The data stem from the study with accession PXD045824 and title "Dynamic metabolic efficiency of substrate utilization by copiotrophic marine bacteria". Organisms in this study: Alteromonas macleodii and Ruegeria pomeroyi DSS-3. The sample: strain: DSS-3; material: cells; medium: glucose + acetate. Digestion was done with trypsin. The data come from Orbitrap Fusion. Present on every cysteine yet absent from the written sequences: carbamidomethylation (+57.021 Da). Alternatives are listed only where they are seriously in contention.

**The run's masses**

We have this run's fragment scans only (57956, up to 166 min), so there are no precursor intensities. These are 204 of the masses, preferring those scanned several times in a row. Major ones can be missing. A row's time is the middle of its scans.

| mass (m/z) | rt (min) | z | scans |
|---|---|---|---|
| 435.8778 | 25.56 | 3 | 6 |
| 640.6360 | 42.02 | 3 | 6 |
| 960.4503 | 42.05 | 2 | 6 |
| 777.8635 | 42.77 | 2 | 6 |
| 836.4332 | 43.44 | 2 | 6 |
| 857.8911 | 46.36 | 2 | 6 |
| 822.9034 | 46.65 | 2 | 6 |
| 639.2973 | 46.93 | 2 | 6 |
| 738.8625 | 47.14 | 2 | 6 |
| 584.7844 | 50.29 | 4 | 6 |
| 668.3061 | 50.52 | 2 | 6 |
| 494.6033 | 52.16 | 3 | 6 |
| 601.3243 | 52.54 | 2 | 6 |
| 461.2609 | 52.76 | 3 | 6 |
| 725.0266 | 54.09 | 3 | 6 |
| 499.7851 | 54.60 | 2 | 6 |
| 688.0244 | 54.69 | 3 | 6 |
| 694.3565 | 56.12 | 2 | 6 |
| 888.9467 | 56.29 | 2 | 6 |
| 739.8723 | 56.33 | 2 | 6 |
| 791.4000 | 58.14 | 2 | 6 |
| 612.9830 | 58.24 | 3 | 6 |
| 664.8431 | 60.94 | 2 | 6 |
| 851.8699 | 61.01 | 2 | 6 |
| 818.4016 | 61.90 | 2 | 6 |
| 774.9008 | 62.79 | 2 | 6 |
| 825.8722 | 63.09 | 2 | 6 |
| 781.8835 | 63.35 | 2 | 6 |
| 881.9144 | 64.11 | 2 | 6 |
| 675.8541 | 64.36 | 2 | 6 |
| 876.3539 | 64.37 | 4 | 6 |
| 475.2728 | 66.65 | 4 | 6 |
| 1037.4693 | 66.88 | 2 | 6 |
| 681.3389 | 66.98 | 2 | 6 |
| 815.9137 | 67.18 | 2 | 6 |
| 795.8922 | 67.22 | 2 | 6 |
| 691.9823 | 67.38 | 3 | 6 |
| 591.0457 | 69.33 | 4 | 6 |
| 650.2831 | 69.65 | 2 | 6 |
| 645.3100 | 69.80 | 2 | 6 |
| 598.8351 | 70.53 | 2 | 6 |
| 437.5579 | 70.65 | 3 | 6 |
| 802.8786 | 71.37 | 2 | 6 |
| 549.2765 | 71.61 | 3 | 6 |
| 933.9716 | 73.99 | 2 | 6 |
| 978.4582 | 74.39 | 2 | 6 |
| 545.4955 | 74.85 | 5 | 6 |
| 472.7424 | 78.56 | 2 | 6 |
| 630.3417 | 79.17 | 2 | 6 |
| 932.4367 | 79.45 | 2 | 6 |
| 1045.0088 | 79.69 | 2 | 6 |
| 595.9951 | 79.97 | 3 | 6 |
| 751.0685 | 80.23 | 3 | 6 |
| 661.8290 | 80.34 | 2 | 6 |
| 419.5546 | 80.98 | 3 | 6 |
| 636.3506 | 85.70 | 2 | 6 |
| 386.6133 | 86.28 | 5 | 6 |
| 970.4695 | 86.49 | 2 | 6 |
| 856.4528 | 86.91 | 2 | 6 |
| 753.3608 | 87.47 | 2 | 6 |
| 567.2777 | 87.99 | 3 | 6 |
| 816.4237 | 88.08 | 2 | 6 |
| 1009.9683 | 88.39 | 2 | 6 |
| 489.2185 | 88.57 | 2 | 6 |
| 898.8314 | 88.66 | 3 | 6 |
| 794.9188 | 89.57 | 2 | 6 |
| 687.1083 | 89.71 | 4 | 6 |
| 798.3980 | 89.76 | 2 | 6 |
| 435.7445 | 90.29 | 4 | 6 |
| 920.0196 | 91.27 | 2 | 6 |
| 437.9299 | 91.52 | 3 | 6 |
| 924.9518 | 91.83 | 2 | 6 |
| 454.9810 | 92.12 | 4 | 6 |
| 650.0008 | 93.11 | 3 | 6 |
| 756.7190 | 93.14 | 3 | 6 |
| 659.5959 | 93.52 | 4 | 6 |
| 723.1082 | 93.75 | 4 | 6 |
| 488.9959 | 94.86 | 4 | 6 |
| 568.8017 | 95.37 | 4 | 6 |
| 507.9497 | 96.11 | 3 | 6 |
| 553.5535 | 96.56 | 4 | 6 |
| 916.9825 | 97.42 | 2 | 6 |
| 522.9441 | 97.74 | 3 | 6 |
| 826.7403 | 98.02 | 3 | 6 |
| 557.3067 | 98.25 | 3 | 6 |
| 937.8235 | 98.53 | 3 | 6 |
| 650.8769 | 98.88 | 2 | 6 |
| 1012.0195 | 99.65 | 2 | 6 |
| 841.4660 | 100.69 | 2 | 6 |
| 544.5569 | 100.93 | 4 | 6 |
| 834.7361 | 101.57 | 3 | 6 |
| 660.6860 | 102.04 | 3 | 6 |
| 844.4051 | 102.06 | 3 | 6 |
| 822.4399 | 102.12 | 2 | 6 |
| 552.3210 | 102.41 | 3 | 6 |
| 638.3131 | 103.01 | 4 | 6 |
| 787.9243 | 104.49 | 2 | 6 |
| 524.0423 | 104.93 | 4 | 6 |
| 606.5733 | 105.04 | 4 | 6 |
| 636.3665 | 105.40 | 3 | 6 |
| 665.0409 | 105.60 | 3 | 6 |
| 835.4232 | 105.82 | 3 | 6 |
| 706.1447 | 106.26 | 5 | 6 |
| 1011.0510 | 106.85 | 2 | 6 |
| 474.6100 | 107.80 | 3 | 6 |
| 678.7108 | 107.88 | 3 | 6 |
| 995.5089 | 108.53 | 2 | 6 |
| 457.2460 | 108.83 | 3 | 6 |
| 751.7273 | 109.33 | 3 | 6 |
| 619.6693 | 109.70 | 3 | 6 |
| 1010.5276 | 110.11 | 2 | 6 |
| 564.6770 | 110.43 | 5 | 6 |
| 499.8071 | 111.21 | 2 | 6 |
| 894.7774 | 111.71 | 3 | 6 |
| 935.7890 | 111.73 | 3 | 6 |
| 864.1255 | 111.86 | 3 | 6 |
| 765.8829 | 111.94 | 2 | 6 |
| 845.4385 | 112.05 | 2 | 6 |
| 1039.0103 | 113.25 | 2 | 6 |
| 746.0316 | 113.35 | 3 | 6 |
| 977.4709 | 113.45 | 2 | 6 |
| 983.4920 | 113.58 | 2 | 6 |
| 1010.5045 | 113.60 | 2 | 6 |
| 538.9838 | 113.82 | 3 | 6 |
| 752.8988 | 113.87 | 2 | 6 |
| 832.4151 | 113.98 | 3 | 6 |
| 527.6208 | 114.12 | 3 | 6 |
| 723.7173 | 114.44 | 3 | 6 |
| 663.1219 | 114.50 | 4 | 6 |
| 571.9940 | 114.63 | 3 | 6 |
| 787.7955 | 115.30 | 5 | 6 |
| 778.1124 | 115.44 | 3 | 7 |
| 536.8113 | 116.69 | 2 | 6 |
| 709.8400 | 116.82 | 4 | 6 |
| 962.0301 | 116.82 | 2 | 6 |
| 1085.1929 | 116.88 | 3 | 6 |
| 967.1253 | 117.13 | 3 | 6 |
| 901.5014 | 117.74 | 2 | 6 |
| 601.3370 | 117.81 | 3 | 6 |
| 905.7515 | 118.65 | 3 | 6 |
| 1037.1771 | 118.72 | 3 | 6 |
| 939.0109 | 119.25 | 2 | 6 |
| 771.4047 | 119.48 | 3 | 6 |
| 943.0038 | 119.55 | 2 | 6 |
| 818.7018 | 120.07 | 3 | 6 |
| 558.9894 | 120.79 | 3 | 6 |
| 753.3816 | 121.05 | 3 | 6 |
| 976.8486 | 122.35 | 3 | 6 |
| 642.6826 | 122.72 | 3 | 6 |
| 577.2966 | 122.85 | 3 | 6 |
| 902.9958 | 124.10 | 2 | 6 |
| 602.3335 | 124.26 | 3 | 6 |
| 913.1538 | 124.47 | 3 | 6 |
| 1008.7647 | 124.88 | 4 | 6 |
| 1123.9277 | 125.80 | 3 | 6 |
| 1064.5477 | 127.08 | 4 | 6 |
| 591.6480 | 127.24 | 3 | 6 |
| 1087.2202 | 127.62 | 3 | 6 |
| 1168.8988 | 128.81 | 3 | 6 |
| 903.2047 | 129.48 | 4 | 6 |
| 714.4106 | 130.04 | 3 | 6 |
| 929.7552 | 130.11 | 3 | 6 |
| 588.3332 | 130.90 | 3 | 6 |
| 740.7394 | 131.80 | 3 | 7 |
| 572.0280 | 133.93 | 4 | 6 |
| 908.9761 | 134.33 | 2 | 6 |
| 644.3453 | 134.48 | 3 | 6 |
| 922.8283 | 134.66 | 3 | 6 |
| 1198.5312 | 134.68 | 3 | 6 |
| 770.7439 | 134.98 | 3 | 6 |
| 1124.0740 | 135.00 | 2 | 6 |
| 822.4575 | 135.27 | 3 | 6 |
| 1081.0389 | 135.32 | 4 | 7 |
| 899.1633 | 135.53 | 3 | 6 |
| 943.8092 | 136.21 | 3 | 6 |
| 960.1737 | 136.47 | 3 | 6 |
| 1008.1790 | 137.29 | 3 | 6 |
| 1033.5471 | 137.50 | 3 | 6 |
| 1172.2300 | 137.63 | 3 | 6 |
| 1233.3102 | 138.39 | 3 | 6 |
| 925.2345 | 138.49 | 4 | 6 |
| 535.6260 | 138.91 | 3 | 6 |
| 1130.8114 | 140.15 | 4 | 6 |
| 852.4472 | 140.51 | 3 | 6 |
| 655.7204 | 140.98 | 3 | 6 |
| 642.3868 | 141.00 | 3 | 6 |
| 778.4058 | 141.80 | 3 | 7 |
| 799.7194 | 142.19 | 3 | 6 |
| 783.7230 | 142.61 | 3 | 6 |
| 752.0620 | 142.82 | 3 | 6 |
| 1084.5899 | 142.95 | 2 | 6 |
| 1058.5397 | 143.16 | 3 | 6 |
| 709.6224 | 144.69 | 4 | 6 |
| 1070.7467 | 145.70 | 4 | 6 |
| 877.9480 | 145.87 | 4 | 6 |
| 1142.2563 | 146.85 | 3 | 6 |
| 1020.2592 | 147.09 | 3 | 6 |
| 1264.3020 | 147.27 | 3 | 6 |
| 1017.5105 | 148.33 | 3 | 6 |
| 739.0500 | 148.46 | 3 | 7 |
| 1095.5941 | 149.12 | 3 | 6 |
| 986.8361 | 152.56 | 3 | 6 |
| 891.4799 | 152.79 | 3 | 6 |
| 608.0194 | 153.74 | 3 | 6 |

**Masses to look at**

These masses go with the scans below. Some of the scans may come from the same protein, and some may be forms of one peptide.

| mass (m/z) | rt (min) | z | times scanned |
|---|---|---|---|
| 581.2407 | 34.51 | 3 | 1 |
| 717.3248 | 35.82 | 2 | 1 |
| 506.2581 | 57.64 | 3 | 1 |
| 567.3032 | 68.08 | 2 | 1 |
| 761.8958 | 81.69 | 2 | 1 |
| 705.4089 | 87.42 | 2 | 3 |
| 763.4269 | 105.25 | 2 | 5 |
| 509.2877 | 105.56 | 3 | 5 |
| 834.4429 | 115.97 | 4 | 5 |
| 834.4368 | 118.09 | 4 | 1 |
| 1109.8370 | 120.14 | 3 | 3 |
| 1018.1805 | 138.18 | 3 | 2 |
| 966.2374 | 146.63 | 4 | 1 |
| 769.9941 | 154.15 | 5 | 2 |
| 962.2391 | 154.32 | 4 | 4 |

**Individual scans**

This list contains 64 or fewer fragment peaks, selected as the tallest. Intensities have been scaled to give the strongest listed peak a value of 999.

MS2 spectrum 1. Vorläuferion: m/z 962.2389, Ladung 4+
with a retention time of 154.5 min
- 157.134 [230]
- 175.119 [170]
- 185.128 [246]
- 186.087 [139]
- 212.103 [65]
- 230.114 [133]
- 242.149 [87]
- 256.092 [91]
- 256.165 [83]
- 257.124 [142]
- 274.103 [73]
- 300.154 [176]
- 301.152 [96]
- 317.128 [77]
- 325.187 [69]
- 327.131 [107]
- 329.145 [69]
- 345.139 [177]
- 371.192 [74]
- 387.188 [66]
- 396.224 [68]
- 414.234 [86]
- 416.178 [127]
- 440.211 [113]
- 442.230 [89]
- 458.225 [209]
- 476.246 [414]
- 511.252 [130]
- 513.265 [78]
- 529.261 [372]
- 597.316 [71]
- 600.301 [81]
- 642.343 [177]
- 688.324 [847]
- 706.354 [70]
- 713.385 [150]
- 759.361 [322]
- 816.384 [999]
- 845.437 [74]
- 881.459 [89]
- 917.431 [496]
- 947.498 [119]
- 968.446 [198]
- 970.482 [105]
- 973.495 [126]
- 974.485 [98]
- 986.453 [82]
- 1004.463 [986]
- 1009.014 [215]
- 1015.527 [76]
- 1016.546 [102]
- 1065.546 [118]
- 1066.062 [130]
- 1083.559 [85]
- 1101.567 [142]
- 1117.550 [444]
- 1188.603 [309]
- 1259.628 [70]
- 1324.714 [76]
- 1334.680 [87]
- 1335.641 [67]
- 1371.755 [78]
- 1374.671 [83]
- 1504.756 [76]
Assignment: ALDSAALAEQIAAVLTHPDAALQMANAALSTGAPDATER, 99%
Ions assigned: y8 816.384, y10 1004.463, y6 688.324, y9 917.431, y11 1117.550, y4 476.246, b6 529.261, y7 759.361, b2 185.128, a2 157.134, b5 458.225, b7 642.343, DSAA internal 345.139, b3 300.154, y1 175.119, b8 713.385, ANA internal 257.124, AN internal 186.087, y4-NH3 2+ 230.114, b6-H2O 511.252, b11-H2O 1065.546, b5-H2O 440.211, b10 970.482, DSA-H2O internal 256.092, LAEQ internal 442.230, QI internal 242.149, b11 1083.559, AAL internal 256.165, y10-H2O 986.453, MAN internal 317.128, b14 1324.714, b21 2+ 1015.527, EQI internal 371.192, DSA internal 274.103, y13 1259.628, AEQ internal 329.145, b4 387.188

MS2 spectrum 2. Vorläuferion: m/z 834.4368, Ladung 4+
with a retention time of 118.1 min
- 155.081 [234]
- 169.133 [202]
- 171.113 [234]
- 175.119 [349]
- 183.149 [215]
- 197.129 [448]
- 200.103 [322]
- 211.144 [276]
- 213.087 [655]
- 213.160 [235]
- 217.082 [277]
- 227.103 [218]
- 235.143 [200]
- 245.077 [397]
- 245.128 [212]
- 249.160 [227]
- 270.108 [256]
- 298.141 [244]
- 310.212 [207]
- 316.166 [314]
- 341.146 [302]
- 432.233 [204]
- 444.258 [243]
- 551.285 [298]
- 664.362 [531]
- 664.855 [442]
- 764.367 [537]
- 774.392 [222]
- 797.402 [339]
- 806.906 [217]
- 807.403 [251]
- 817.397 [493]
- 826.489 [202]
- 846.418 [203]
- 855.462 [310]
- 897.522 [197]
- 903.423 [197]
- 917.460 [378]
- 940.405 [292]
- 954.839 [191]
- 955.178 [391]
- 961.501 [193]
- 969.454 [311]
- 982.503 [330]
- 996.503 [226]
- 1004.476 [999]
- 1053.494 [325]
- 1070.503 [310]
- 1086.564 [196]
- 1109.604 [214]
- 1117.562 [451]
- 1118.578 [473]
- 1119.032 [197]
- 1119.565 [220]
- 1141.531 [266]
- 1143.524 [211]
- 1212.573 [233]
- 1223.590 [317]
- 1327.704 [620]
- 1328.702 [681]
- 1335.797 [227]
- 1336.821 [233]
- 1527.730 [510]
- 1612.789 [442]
Assignment: AGASSVADISVIGRPSILIPFAAATGDHQTANAR, 90%
Ions assigned: y15 2+ 764.367, y15 1527.730, y28 3+ isotope 955.178, y1 175.119, y7 797.402, b3 200.103, y9 969.454, y10 1070.503, y11 1141.531, y12 1212.573, y28 3+ 954.839

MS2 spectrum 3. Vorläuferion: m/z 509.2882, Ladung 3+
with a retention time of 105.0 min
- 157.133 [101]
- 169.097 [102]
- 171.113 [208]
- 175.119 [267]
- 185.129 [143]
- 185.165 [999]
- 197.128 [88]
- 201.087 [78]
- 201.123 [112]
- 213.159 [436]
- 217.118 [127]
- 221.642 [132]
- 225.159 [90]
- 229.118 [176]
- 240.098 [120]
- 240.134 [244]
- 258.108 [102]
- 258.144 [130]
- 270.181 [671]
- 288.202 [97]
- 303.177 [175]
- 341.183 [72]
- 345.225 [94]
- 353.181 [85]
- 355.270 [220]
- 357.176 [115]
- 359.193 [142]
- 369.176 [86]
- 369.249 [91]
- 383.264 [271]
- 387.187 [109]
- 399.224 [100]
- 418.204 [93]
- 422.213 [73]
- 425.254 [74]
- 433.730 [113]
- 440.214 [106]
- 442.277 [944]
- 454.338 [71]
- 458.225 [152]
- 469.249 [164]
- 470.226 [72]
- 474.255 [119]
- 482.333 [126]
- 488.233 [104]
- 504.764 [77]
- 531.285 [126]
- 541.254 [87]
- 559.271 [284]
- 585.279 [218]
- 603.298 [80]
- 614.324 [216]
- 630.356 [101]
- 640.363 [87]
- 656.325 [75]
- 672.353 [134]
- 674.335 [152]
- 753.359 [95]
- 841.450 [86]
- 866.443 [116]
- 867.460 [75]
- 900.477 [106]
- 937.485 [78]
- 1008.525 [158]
Assignment: LVGLVEQLAEKETP, 99%
Ions assigned: a2 185.165, b3 270.181, b2 213.159, b4 383.264, a4 355.270, y4-NH3 2+ 229.118, y6 674.335, AEKE internal 458.225, KET internal 359.193, y2 217.118, b5 482.333, y4 474.255, VEQ internal 357.176, EKE internal 387.187, EKET internal 488.233, GLVE internal 399.224, VGLV internal 369.249, EKE-H2O internal 369.176, y5 603.298, y6-H2O 656.325, KET-H2O internal 341.183, a5 454.338
Likely interfering peptide: AAAAHYPALAALAGGIGDPAVR [z=4] - y1 175.119, y3 345.225, b5 422.213, y4 442.277, b6 585.279, y6 614.324, y9 841.450, b10 937.485, b11 1008.525

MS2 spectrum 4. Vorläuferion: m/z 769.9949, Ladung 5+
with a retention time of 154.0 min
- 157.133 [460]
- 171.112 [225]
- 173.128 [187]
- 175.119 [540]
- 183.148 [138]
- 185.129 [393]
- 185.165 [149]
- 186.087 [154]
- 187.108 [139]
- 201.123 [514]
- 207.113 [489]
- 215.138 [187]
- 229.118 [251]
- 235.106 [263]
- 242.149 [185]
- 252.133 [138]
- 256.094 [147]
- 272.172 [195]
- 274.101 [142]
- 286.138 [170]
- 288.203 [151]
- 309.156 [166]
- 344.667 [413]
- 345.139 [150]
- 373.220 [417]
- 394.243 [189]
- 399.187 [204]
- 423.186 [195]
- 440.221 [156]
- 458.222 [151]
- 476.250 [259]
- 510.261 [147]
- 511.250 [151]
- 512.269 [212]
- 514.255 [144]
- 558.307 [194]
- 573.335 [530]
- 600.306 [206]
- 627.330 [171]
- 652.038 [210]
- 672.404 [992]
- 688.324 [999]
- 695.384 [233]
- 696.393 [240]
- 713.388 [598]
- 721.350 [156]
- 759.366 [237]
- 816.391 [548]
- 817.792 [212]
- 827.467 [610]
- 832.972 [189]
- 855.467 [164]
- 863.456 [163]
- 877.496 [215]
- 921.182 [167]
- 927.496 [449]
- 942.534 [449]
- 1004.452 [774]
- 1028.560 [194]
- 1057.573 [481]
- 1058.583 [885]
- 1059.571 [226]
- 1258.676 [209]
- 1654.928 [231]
Same neutral mass as scan 1, at another charge and at about the same time. Shared peaks include scan 1's b5, b8, y1, y4, y6, y7, y8 and y10.
Assignment: ALDSAALAEQIAAVLTHPDAALQMANAALSTGAPDATER, 60% / something else, 40%
Ions assigned: y6 688.324, y10 1004.452, b8 713.388, y8 816.391, y1 175.119, a2 157.133, y6 2+ 344.667, b2 185.129, y4 476.250, y7 759.366, b8-H2O 695.384, AAV internal 242.149, b5-H2O 440.221, b5 458.222, b6-H2O 511.250, DSAA internal 345.139, DSA-H2O internal 256.094, DSA internal 274.101

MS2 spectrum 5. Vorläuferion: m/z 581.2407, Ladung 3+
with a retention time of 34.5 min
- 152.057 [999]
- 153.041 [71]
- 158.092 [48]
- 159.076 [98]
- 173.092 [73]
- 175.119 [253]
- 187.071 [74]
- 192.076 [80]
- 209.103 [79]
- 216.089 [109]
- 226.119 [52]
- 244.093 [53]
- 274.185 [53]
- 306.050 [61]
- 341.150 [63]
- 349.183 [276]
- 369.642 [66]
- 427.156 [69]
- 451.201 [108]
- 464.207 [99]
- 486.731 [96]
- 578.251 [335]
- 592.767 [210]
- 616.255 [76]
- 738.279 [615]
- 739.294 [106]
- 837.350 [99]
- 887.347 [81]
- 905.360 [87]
Assignment: GETTHYDTVCNDSSR, 99%
Ions assigned: y6 738.279, y5 578.251, y3 349.183, y1 175.119, y4 464.207, y7 837.350, a2 159.076, b8 905.360, b8-H2O 887.347, b2 187.071, y6 2+ 369.642, y1-NH3 158.092

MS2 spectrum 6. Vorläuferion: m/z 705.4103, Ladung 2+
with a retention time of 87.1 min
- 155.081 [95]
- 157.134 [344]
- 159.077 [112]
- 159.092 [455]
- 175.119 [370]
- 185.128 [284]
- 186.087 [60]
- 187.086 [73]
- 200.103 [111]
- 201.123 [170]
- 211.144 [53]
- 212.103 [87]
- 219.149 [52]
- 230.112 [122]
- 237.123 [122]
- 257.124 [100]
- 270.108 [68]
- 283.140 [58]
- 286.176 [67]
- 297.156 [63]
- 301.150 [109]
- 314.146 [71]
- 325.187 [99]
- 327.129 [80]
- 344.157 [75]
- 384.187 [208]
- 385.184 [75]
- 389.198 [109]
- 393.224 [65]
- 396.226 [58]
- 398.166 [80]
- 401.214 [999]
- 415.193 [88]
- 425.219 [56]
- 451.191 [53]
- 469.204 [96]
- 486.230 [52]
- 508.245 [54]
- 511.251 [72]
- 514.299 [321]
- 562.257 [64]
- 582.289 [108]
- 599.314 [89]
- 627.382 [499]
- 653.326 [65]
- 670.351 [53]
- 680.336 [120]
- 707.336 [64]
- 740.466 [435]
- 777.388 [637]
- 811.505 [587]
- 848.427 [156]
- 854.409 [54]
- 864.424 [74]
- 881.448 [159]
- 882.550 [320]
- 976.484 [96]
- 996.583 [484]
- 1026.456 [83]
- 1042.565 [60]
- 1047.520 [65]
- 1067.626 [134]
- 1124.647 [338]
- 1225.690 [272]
Assignment: ALTGANAAILIPER, 99%
Ions assigned: y3 401.214, y7 811.505, y5 627.382, y9 996.583, y6 740.466, y1 175.119, a2 157.134, y11 1124.647, y4 514.299, b2 185.128, y12 1225.690, y3-NH3 384.187, y10 1067.626, TGA internal 230.112, TG internal 159.077, b7-NH3 582.289, ANA internal 257.124, b4-H2O 325.187, b7 599.314, TGA-H2O internal 212.103, TGAN internal 344.157, b6-NH3 511.251, GANA internal 314.146, b3 286.176, b8-NH3 653.326, AN internal 186.087, b5-H2O 396.226, b8 670.351
Likely interfering peptide: LPAQQANSAWAQAPGTEAFR [z=3] - b2 211.144, y3 393.224, y6 680.336, y7 777.388, y8 848.427, b9 881.448, y9 976.484, y10 1047.520

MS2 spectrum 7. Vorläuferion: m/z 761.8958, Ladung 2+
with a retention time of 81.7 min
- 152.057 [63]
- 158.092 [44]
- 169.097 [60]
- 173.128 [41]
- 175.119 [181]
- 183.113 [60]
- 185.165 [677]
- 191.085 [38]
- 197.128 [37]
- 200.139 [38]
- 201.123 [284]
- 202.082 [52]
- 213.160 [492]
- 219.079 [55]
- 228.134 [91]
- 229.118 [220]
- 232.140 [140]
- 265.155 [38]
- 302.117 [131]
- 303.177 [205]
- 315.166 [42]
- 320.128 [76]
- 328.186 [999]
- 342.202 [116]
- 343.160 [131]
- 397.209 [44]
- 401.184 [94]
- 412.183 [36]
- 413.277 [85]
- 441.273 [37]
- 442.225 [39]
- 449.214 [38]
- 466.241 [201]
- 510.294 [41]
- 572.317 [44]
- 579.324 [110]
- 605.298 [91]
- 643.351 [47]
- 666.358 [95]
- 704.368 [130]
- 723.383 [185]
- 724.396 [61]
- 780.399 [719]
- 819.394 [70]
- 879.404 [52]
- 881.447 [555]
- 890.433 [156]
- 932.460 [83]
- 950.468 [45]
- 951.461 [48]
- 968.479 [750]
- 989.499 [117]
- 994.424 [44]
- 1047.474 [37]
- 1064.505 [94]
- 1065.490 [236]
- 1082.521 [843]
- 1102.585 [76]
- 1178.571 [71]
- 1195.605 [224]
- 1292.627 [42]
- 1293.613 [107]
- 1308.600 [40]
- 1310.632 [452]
Assignment: VLDLNSTGGSLYAGR, 99%
Ions assigned: b3 328.186, y11 1082.521, y10 968.479, y8 780.399, a2 185.165, y9 881.447, b2 213.160, y13 1310.632, SL internal 201.123, y11-NH3 1065.490, y12 1195.605, LD internal 229.118, y3 303.177, y4 466.241, y7 723.383, y1 175.119, y2 232.140, DLN internal 343.160, LDL internal 342.202, y5 579.324, y13-NH3 1293.613, y6 666.358, y11-H2O 1064.505, LN internal 228.134, a4 413.277, y12-NH3 1178.571, SL-H2O internal 183.113, NS internal 202.082, y10-NH3 951.461, y10-H2O 950.468, y1-NH3 158.092, y13-H2O 1292.627, LNS internal 315.166, SL-CO internal 173.128, y4-NH3 449.214, LN-CO internal 200.139, b4 441.273

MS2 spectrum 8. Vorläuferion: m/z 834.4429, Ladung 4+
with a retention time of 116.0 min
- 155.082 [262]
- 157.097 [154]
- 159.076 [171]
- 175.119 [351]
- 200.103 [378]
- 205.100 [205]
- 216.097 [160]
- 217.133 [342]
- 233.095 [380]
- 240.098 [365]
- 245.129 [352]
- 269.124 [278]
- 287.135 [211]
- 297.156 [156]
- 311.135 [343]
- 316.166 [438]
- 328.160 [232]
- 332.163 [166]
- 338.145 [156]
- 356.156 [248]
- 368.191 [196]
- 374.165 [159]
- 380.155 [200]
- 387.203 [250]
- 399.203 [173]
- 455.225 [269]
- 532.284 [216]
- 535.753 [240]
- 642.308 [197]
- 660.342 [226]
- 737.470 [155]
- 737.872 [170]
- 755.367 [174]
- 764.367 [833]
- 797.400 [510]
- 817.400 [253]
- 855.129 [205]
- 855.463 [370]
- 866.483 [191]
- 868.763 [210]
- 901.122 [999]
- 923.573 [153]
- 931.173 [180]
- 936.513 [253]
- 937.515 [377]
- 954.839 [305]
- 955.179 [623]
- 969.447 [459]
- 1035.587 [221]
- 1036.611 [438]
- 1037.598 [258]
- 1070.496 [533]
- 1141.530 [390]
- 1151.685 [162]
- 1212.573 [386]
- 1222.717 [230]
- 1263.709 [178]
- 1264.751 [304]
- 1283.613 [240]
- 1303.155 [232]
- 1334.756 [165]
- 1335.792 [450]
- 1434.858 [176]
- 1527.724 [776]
The same precursor as scan 2, but 2 min earlier. The peaks in common include scan 2's y7, y9, y10, y11, y12, y15, y15 2+ and y28 3+.
Assignment: AGASSVADISVIGRPSILIPFAAATGDHQTANAR, 90%
Ions assigned: y15 2+ 764.367, y15 1527.724, y28 3+ isotope 955.179, y10 1070.496, y7 797.400, y9 969.447, PFA internal 316.166, y11 1141.530, y12 1212.573, b3 200.103, y25 3+ isotope 855.463, PF internal 245.129, y1 175.119, PF-CO internal 217.133, y28 3+ 954.839, b4-H2O 269.124, b6-H2O 455.225, PFAA internal 387.203, b5-H2O 356.156, y13 1283.613, y10 2+ 535.753, y6 660.342, y5 532.284, b4 287.135, y25 3+ 855.129, y13 2+ 642.308, y27 3+ 931.173, y15-H2O 2+ 755.367, y7 2+ 399.203, AS internal 159.076, GAS internal 216.097, b5 374.165

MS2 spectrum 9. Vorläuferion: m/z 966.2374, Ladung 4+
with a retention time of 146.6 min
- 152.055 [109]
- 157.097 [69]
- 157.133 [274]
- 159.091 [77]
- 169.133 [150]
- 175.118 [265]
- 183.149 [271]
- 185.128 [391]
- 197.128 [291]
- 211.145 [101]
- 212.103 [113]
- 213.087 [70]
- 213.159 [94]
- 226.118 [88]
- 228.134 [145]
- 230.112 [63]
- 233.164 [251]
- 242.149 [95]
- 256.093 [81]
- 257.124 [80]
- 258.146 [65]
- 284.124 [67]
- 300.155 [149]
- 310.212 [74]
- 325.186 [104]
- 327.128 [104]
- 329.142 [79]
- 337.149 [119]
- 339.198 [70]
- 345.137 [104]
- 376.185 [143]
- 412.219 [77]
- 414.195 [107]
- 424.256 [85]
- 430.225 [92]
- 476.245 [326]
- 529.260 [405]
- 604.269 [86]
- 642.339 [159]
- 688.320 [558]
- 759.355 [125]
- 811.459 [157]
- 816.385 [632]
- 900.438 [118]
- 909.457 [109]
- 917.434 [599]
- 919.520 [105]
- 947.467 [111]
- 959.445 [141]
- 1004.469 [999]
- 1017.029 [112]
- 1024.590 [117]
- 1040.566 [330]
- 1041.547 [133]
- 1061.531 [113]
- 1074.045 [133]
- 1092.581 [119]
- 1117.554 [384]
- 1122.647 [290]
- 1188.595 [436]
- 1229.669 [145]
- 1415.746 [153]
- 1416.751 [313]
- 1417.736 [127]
Compared with scan 1, the neutral mass is about 15.99 Da heavier. Shared peaks include that scan's y1, y4, y6, y7, y8, y9, y10 and y11.
Assignment: ALDSAALAEQIAAVLTHPDAALQM(+15.99)ANAALSTGAPDATER, 90%
Ions assigned: y10 1004.469, y8 816.385, y9 917.434, y6 688.320, y12 1188.595, b6 529.260, b2 185.128, y11 1117.554, y4 476.245, a2 157.133, y1 175.118, b7 642.339, b3 300.155, y7 759.355, DSAA internal 345.137, QI internal 242.149, VL internal 213.159, GAP internal 226.118, ANA internal 257.124, PD internal 213.087, PDA internal 284.124, y4-NH3 2+ 230.112

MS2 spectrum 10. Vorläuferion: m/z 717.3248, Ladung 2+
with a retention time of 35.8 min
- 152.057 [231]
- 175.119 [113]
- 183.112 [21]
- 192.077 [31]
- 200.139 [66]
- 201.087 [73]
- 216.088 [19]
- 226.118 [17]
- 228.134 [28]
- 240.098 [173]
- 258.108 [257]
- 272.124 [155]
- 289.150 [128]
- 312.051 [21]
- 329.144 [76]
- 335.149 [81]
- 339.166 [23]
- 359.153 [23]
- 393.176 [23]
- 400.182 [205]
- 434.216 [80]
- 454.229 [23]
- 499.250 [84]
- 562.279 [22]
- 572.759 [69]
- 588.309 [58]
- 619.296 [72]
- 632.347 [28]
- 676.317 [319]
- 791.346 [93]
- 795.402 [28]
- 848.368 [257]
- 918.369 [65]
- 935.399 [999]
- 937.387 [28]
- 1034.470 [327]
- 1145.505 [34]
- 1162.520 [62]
Assignment: AAEQVSGDGGQVCR, 99%
Ions assigned: y9 935.399, y10 1034.470, y6 676.317, EQ internal 258.108, y8 848.368, b4 400.182, EQ-H2O internal 240.098, b3 272.124, y1 175.119, y7 791.346, b5 499.250, y2 335.149, y3 434.216, AEQ internal 329.144, AE internal 201.087, y5 619.296, y11-H2O 2+ 572.759, QV-CO internal 200.139, y9-NH3 918.369, y11 1162.520, y11-NH3 1145.505, QV internal 228.134, VSGD internal 359.153, y4 562.279

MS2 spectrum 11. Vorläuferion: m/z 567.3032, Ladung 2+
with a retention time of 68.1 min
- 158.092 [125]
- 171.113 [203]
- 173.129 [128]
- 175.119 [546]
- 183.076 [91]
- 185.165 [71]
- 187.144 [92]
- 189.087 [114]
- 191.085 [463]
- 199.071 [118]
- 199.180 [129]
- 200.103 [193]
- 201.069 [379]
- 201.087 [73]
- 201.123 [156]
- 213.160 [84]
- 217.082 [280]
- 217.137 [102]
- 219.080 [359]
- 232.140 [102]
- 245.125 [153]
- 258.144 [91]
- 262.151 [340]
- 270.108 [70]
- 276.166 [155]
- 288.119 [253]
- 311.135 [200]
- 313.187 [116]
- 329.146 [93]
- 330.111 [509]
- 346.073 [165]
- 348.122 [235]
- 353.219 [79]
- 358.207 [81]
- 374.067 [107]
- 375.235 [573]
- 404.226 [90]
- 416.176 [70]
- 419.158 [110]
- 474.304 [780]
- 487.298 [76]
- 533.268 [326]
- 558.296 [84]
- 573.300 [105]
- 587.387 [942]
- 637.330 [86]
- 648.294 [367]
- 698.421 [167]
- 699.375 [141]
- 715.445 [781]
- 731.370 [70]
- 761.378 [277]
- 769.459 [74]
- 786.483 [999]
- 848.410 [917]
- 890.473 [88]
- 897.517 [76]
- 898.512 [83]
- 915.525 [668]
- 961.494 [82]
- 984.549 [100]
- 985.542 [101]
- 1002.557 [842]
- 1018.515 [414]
Assignment: MSEAQLVISR, 99%
Ions assigned: y7 786.483, y5 587.387, y9 1002.557, y6 715.445, y4 474.304, y8 915.525, y3 375.235, y1 175.119, b3-H2O 330.111, a2 191.085, b2-H2O 201.069, b2 219.080, y2 262.151, SE internal 217.082, SEA internal 288.119, b3 348.122, EAQ-H2O internal 311.135, AQ internal 200.103, y6-NH3 698.421, IS internal 201.123, y2-NH3 245.125, IS-CO internal 173.129, y1-NH3 158.092, SE-H2O internal 199.071, AQL internal 313.187, SE-CO internal 189.087, b4 419.158, y9-H2O 984.549, EAQ internal 329.146, EA-H2O internal 183.076, LV internal 213.160, p-H2O 2+ 558.296, y3-NH3 358.207, y8-H2O 897.517, y7-NH3 769.459, EA internal 201.087, LV-CO internal 185.165, SEAQ internal 416.176, SEA-H2O internal 270.108

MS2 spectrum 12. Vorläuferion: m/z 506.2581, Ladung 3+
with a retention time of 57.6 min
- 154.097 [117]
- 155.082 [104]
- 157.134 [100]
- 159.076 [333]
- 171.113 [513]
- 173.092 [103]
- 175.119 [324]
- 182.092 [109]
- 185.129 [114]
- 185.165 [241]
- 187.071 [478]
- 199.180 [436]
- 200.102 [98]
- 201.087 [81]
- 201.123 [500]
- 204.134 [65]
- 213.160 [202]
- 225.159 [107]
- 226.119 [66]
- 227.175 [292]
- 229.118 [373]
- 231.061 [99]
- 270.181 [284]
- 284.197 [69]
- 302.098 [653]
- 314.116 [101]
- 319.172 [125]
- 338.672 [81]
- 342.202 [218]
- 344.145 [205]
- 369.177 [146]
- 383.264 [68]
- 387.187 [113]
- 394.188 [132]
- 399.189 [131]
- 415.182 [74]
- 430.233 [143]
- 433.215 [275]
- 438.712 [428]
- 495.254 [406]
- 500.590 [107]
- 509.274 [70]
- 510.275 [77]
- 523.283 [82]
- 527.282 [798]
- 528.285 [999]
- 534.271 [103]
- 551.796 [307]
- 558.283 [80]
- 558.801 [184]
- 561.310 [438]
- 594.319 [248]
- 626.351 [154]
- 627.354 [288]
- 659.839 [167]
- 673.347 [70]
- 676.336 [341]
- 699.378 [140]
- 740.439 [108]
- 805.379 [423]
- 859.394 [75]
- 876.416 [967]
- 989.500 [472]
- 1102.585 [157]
Assignment: ADDILLAEDKNGSR, 99%
Ions assigned: y8 876.416, b3 302.098, DI-CO internal 201.123, b2 187.071, y9 989.500, y5 561.310, IL-CO internal 199.180, y8 2+ 438.712, y7 805.379, y9 2+ 495.254, DI internal 229.118, y6 676.336, a2 159.076, y1 175.119, y10 2+ 551.796, IL internal 227.175, y4 433.215, DIL internal 342.202, DDI internal 344.145, y10 1102.585, y7-H2O 2+ 394.188, y3 319.172, LA internal 185.129, a4 387.187, b10-NH3 2+ 534.271, AE-CO internal 173.092, LA-CO internal 157.134, DD internal 231.061, AE internal 201.087, y6 2+ 338.672, y8-NH3 859.394, b4 415.182
Likely interfering peptide: VAVIVPPEGK [z=2] - b2 171.113, y2 204.134, b3 270.181, b4 383.264, y5 527.282, y6 626.351

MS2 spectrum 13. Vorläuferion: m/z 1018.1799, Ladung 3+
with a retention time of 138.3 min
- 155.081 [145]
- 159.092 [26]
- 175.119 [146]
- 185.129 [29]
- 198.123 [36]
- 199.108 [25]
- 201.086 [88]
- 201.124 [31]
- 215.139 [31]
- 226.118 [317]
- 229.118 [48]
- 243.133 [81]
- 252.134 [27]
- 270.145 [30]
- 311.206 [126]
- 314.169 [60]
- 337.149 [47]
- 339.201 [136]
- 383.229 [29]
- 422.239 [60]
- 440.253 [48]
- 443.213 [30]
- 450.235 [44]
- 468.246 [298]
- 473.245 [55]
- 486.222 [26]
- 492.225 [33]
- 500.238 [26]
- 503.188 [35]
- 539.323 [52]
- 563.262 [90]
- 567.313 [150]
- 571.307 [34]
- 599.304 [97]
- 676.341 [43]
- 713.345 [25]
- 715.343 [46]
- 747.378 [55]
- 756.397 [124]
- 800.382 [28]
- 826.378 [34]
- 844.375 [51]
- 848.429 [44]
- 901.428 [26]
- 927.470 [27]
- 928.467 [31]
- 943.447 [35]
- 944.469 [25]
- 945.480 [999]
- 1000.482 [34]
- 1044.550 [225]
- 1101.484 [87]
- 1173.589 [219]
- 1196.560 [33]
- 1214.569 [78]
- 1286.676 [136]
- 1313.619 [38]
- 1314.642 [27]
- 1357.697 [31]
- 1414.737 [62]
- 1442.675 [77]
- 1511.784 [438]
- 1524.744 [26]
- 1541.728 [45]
Assignment: AEIEGVGGSWDLVEVPGALEVPTAIAMADR, 99%
Ions assigned: y9 945.480, y15 1511.784, PGA internal 226.118, PGALE internal 468.246, y10 1044.550, y11 1173.589, PGALEV internal 567.313, y1 175.119, PG internal 155.081, y12 1286.676, PGAL internal 339.201, y15 2+ 756.397, b6 599.304, y5 563.262, b2 201.086, b11 1101.484, EI internal 243.133, b12 1214.569, b14 1442.675, y14 1414.737, b3 314.169, y9 2+ 473.245, y7 747.378, DL internal 229.118, b15 1541.728, y8 848.429, y6 676.341, b13 1313.619, a6 571.307, y4 492.225, b12-H2O 1196.560, EI-CO internal 215.139, y13 1357.697, y9-NH3 928.467, DL-CO internal 201.124, b4 443.213, PTA internal 270.145, PTAI internal 383.229, AL internal 185.129, b9 800.382, y9-H2O 927.470, PTA-H2O internal 252.134, b5 500.238, imm W 159.092, b8 713.345, PT internal 199.108

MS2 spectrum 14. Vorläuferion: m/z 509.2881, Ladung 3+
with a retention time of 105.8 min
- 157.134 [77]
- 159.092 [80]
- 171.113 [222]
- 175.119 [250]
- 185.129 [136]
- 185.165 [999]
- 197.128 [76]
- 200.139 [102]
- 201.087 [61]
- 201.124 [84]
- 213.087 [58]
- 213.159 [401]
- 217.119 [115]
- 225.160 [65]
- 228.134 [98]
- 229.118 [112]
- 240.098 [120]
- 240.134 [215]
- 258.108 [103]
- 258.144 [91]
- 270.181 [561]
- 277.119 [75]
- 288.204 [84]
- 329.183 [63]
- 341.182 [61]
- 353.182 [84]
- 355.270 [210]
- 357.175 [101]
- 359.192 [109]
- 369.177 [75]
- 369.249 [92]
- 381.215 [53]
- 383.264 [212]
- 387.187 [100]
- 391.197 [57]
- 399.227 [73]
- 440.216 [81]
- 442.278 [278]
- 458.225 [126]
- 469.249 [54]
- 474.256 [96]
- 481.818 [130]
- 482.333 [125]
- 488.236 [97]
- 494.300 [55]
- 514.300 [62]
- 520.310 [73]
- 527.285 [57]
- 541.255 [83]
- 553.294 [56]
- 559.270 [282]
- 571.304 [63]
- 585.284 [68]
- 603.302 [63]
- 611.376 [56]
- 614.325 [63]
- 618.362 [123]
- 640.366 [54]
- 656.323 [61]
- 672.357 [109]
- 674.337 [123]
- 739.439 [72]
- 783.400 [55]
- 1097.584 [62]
Same precursor as scan 3. The peaks in common include that scan's b2, b3, b4, b5, y2, y4, y5 and y6.
Assignment: LVGLVEQLAEKETP, 99%
Ions assigned: a2 185.165, b3 270.181, b2 213.159, b4 383.264, a4 355.270, AEKE internal 458.225, b5 482.333, y6 674.337, y2 217.119, y4-NH3 2+ 229.118, KET internal 359.192, VEQ internal 357.175, EKE internal 387.187, EKET internal 488.236, y4 474.256, VGLV internal 369.249, EKE-H2O internal 369.177, GLVE internal 399.227, b7 739.439, y5-H2O 585.284, AEK internal 329.183, y5 603.302, KET-H2O internal 341.182, y6-H2O 656.323, b6 611.376

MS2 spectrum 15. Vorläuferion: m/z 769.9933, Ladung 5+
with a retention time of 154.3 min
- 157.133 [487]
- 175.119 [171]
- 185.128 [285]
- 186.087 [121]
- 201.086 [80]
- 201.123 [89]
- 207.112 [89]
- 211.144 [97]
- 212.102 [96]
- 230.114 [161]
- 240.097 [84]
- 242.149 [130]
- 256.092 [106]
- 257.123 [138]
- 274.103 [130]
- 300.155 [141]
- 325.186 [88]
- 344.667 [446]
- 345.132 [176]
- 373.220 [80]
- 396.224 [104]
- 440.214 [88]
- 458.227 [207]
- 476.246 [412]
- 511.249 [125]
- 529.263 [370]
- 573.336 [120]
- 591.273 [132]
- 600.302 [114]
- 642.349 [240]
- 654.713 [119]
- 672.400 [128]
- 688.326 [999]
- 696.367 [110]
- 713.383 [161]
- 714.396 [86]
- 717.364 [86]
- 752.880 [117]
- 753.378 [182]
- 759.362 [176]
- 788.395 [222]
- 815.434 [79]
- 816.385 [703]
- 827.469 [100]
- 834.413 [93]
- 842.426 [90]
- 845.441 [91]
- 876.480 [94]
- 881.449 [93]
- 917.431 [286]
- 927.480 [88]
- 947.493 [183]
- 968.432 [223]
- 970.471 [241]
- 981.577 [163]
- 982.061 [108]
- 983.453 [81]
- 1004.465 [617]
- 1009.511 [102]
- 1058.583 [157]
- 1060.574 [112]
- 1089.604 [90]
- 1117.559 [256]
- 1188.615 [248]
Same neutral mass as scan 1, at another charge and at about the same time. Recurring here: scan 1's b8, y1, y4, y6, y7, y8, y9 and y10.
Assignment: ALDSAALAEQIAAVLTHPDAALQMANAALSTGAPDATER, 90%
Ions assigned: y6 688.326, y8 816.385, y10 1004.465, a2 157.133, y6 2+ 344.667, y4 476.246, b6 529.263, y9 917.431, b2 185.128, b7 642.349, b5 458.227, y7 759.362, y1 175.119, b8 713.383, y4-NH3 2+ 230.114, b3 300.155, ANA internal 257.123, y5 591.273, QI internal 242.149, DSA internal 274.103, b6-H2O 511.249, AN internal 186.087, DSA-H2O internal 256.092, b9 842.426, LS internal 201.123, b5-H2O 440.214, AE internal 201.086

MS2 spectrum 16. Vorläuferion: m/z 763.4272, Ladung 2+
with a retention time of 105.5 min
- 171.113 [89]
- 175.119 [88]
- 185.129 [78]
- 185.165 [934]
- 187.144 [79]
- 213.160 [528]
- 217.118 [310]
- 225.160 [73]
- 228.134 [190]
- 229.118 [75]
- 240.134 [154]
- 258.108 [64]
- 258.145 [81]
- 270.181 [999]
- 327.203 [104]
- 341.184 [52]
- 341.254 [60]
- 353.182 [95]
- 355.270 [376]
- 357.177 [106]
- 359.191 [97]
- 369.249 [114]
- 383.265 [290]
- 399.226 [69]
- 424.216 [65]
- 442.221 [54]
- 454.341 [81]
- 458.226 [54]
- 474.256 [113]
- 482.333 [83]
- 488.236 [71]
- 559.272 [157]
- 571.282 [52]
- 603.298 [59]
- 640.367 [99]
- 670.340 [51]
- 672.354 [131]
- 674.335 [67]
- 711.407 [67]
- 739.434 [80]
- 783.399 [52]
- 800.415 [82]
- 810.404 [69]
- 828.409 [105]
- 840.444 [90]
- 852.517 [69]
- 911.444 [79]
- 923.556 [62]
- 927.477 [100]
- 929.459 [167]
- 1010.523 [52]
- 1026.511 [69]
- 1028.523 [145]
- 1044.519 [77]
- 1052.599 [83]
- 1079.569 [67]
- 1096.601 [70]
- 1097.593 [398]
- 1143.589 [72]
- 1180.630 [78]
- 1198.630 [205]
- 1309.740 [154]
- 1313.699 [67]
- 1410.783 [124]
Same neutral mass as scan 14, in a different charge state and at about the same time. Shared peaks include scan 14's b3, b4, b5, b7, y2, y4, y5 and y6.
Assignment: LVGLVEQLAEKETP, 99%
Ions assigned: b3 270.181, a2 185.165, b2 213.160, a4 355.270, y2 217.118, b4 383.265, EK-H2O internal 240.134, b12 1309.740, b13 1410.783, VGLV internal 369.249, y4 474.256, VEQ internal 357.177, KET internal 359.191, GL internal 171.113, b10 1052.599, b5 482.333, a5 454.341, EK internal 258.145, b7 739.434, LA internal 185.129, y9 1044.519, VE internal 229.118, y10 1143.589, EKET internal 488.236, GLVE internal 399.226, y9-H2O 1026.511, b8 852.517, y12 1313.699, y6 674.335, EQ internal 258.108, b9 923.556, y5 603.298, AEKE internal 458.226, KET-H2O internal 341.184

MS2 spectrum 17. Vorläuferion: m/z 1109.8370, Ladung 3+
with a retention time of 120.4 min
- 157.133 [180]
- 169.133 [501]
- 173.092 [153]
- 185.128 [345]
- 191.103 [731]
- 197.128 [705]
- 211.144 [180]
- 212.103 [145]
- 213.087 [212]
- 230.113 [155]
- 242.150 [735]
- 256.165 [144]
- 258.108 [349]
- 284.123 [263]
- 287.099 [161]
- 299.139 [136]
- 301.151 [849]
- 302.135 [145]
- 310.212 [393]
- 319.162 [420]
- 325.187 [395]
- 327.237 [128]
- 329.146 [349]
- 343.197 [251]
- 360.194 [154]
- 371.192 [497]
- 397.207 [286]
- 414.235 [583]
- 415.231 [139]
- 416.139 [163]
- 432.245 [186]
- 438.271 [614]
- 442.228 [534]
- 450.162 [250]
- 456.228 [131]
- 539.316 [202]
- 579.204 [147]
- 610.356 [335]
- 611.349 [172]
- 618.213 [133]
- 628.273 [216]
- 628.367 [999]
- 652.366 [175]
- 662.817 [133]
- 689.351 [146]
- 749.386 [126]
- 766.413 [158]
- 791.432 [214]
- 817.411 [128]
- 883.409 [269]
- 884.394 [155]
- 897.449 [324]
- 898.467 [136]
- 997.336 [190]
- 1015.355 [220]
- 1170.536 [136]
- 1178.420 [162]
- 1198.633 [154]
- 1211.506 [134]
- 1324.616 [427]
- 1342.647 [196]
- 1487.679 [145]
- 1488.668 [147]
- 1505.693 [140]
Assignment: unassigned

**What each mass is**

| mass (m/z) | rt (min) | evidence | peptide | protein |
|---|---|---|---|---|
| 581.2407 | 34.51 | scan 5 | GETTHYDTVCNDSSR | ribH-2 |
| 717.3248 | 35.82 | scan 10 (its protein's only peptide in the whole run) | AAEQVSGDGGQVCR | NAD-dependent epimerase/dehydratase domain-containing protein (Q5LPK2) (rests on one peptide) |
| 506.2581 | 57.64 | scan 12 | ADDILLAEDKNGSR | ribH-2 |
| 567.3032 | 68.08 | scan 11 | MSEAQLVISR | murG |
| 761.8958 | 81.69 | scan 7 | VLDLNSTGGSLYAGR | ATP-dependent Clp protease proteolytic subunit (Q5LLK9) |
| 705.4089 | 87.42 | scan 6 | ALTGANAAILIPER | murG |
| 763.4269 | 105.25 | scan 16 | LVGLVEQLAEKETP | murG |
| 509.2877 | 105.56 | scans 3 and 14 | LVGLVEQLAEKETP | murG |
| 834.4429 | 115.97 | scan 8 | AGASSVADISVIGRPSILIPFAAATGDHQTANAR | murG |
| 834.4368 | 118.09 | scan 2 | AGASSVADISVIGRPSILIPFAAATGDHQTANAR | murG |
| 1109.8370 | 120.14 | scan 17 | not assigned | - |
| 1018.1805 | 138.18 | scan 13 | AEIEGVGGSWDLVEVPGALEVPTAIAMADR | ribH-2 |
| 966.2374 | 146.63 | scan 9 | ALDSAALAEQIAAVLTHPDAALQM(+15.99)ANAALSTGAPDATER | murG |
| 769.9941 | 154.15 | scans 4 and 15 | ALDSAALAEQIAAVLTHPDAALQMANAALSTGAPDATER | murG |
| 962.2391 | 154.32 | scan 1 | ALDSAALAEQIAAVLTHPDAALQMANAALSTGAPDATER | murG |

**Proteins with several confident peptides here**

- Scans 1, 2, 3, 6, 8, 9, 11, 14, 15 and 16: 5 peptides of UDP-N-acetylglucosamine--N-acetylmuramyl-(pentapeptide) pyrophosphoryl-undecaprenol N-acetylglucosamine transferase (murG, Q5LU63). These scans cover residues 255-365 of its 365 residues. Scan 4 may belong here too.
- Scans 5, 12 and 13: 3 peptides of 6,7-dimethyl-8-ribityllumazine synthase (ribH-2, Q5LSK5). These scans cover residues 42-71, 87-101 and 168-181 of its 183 residues.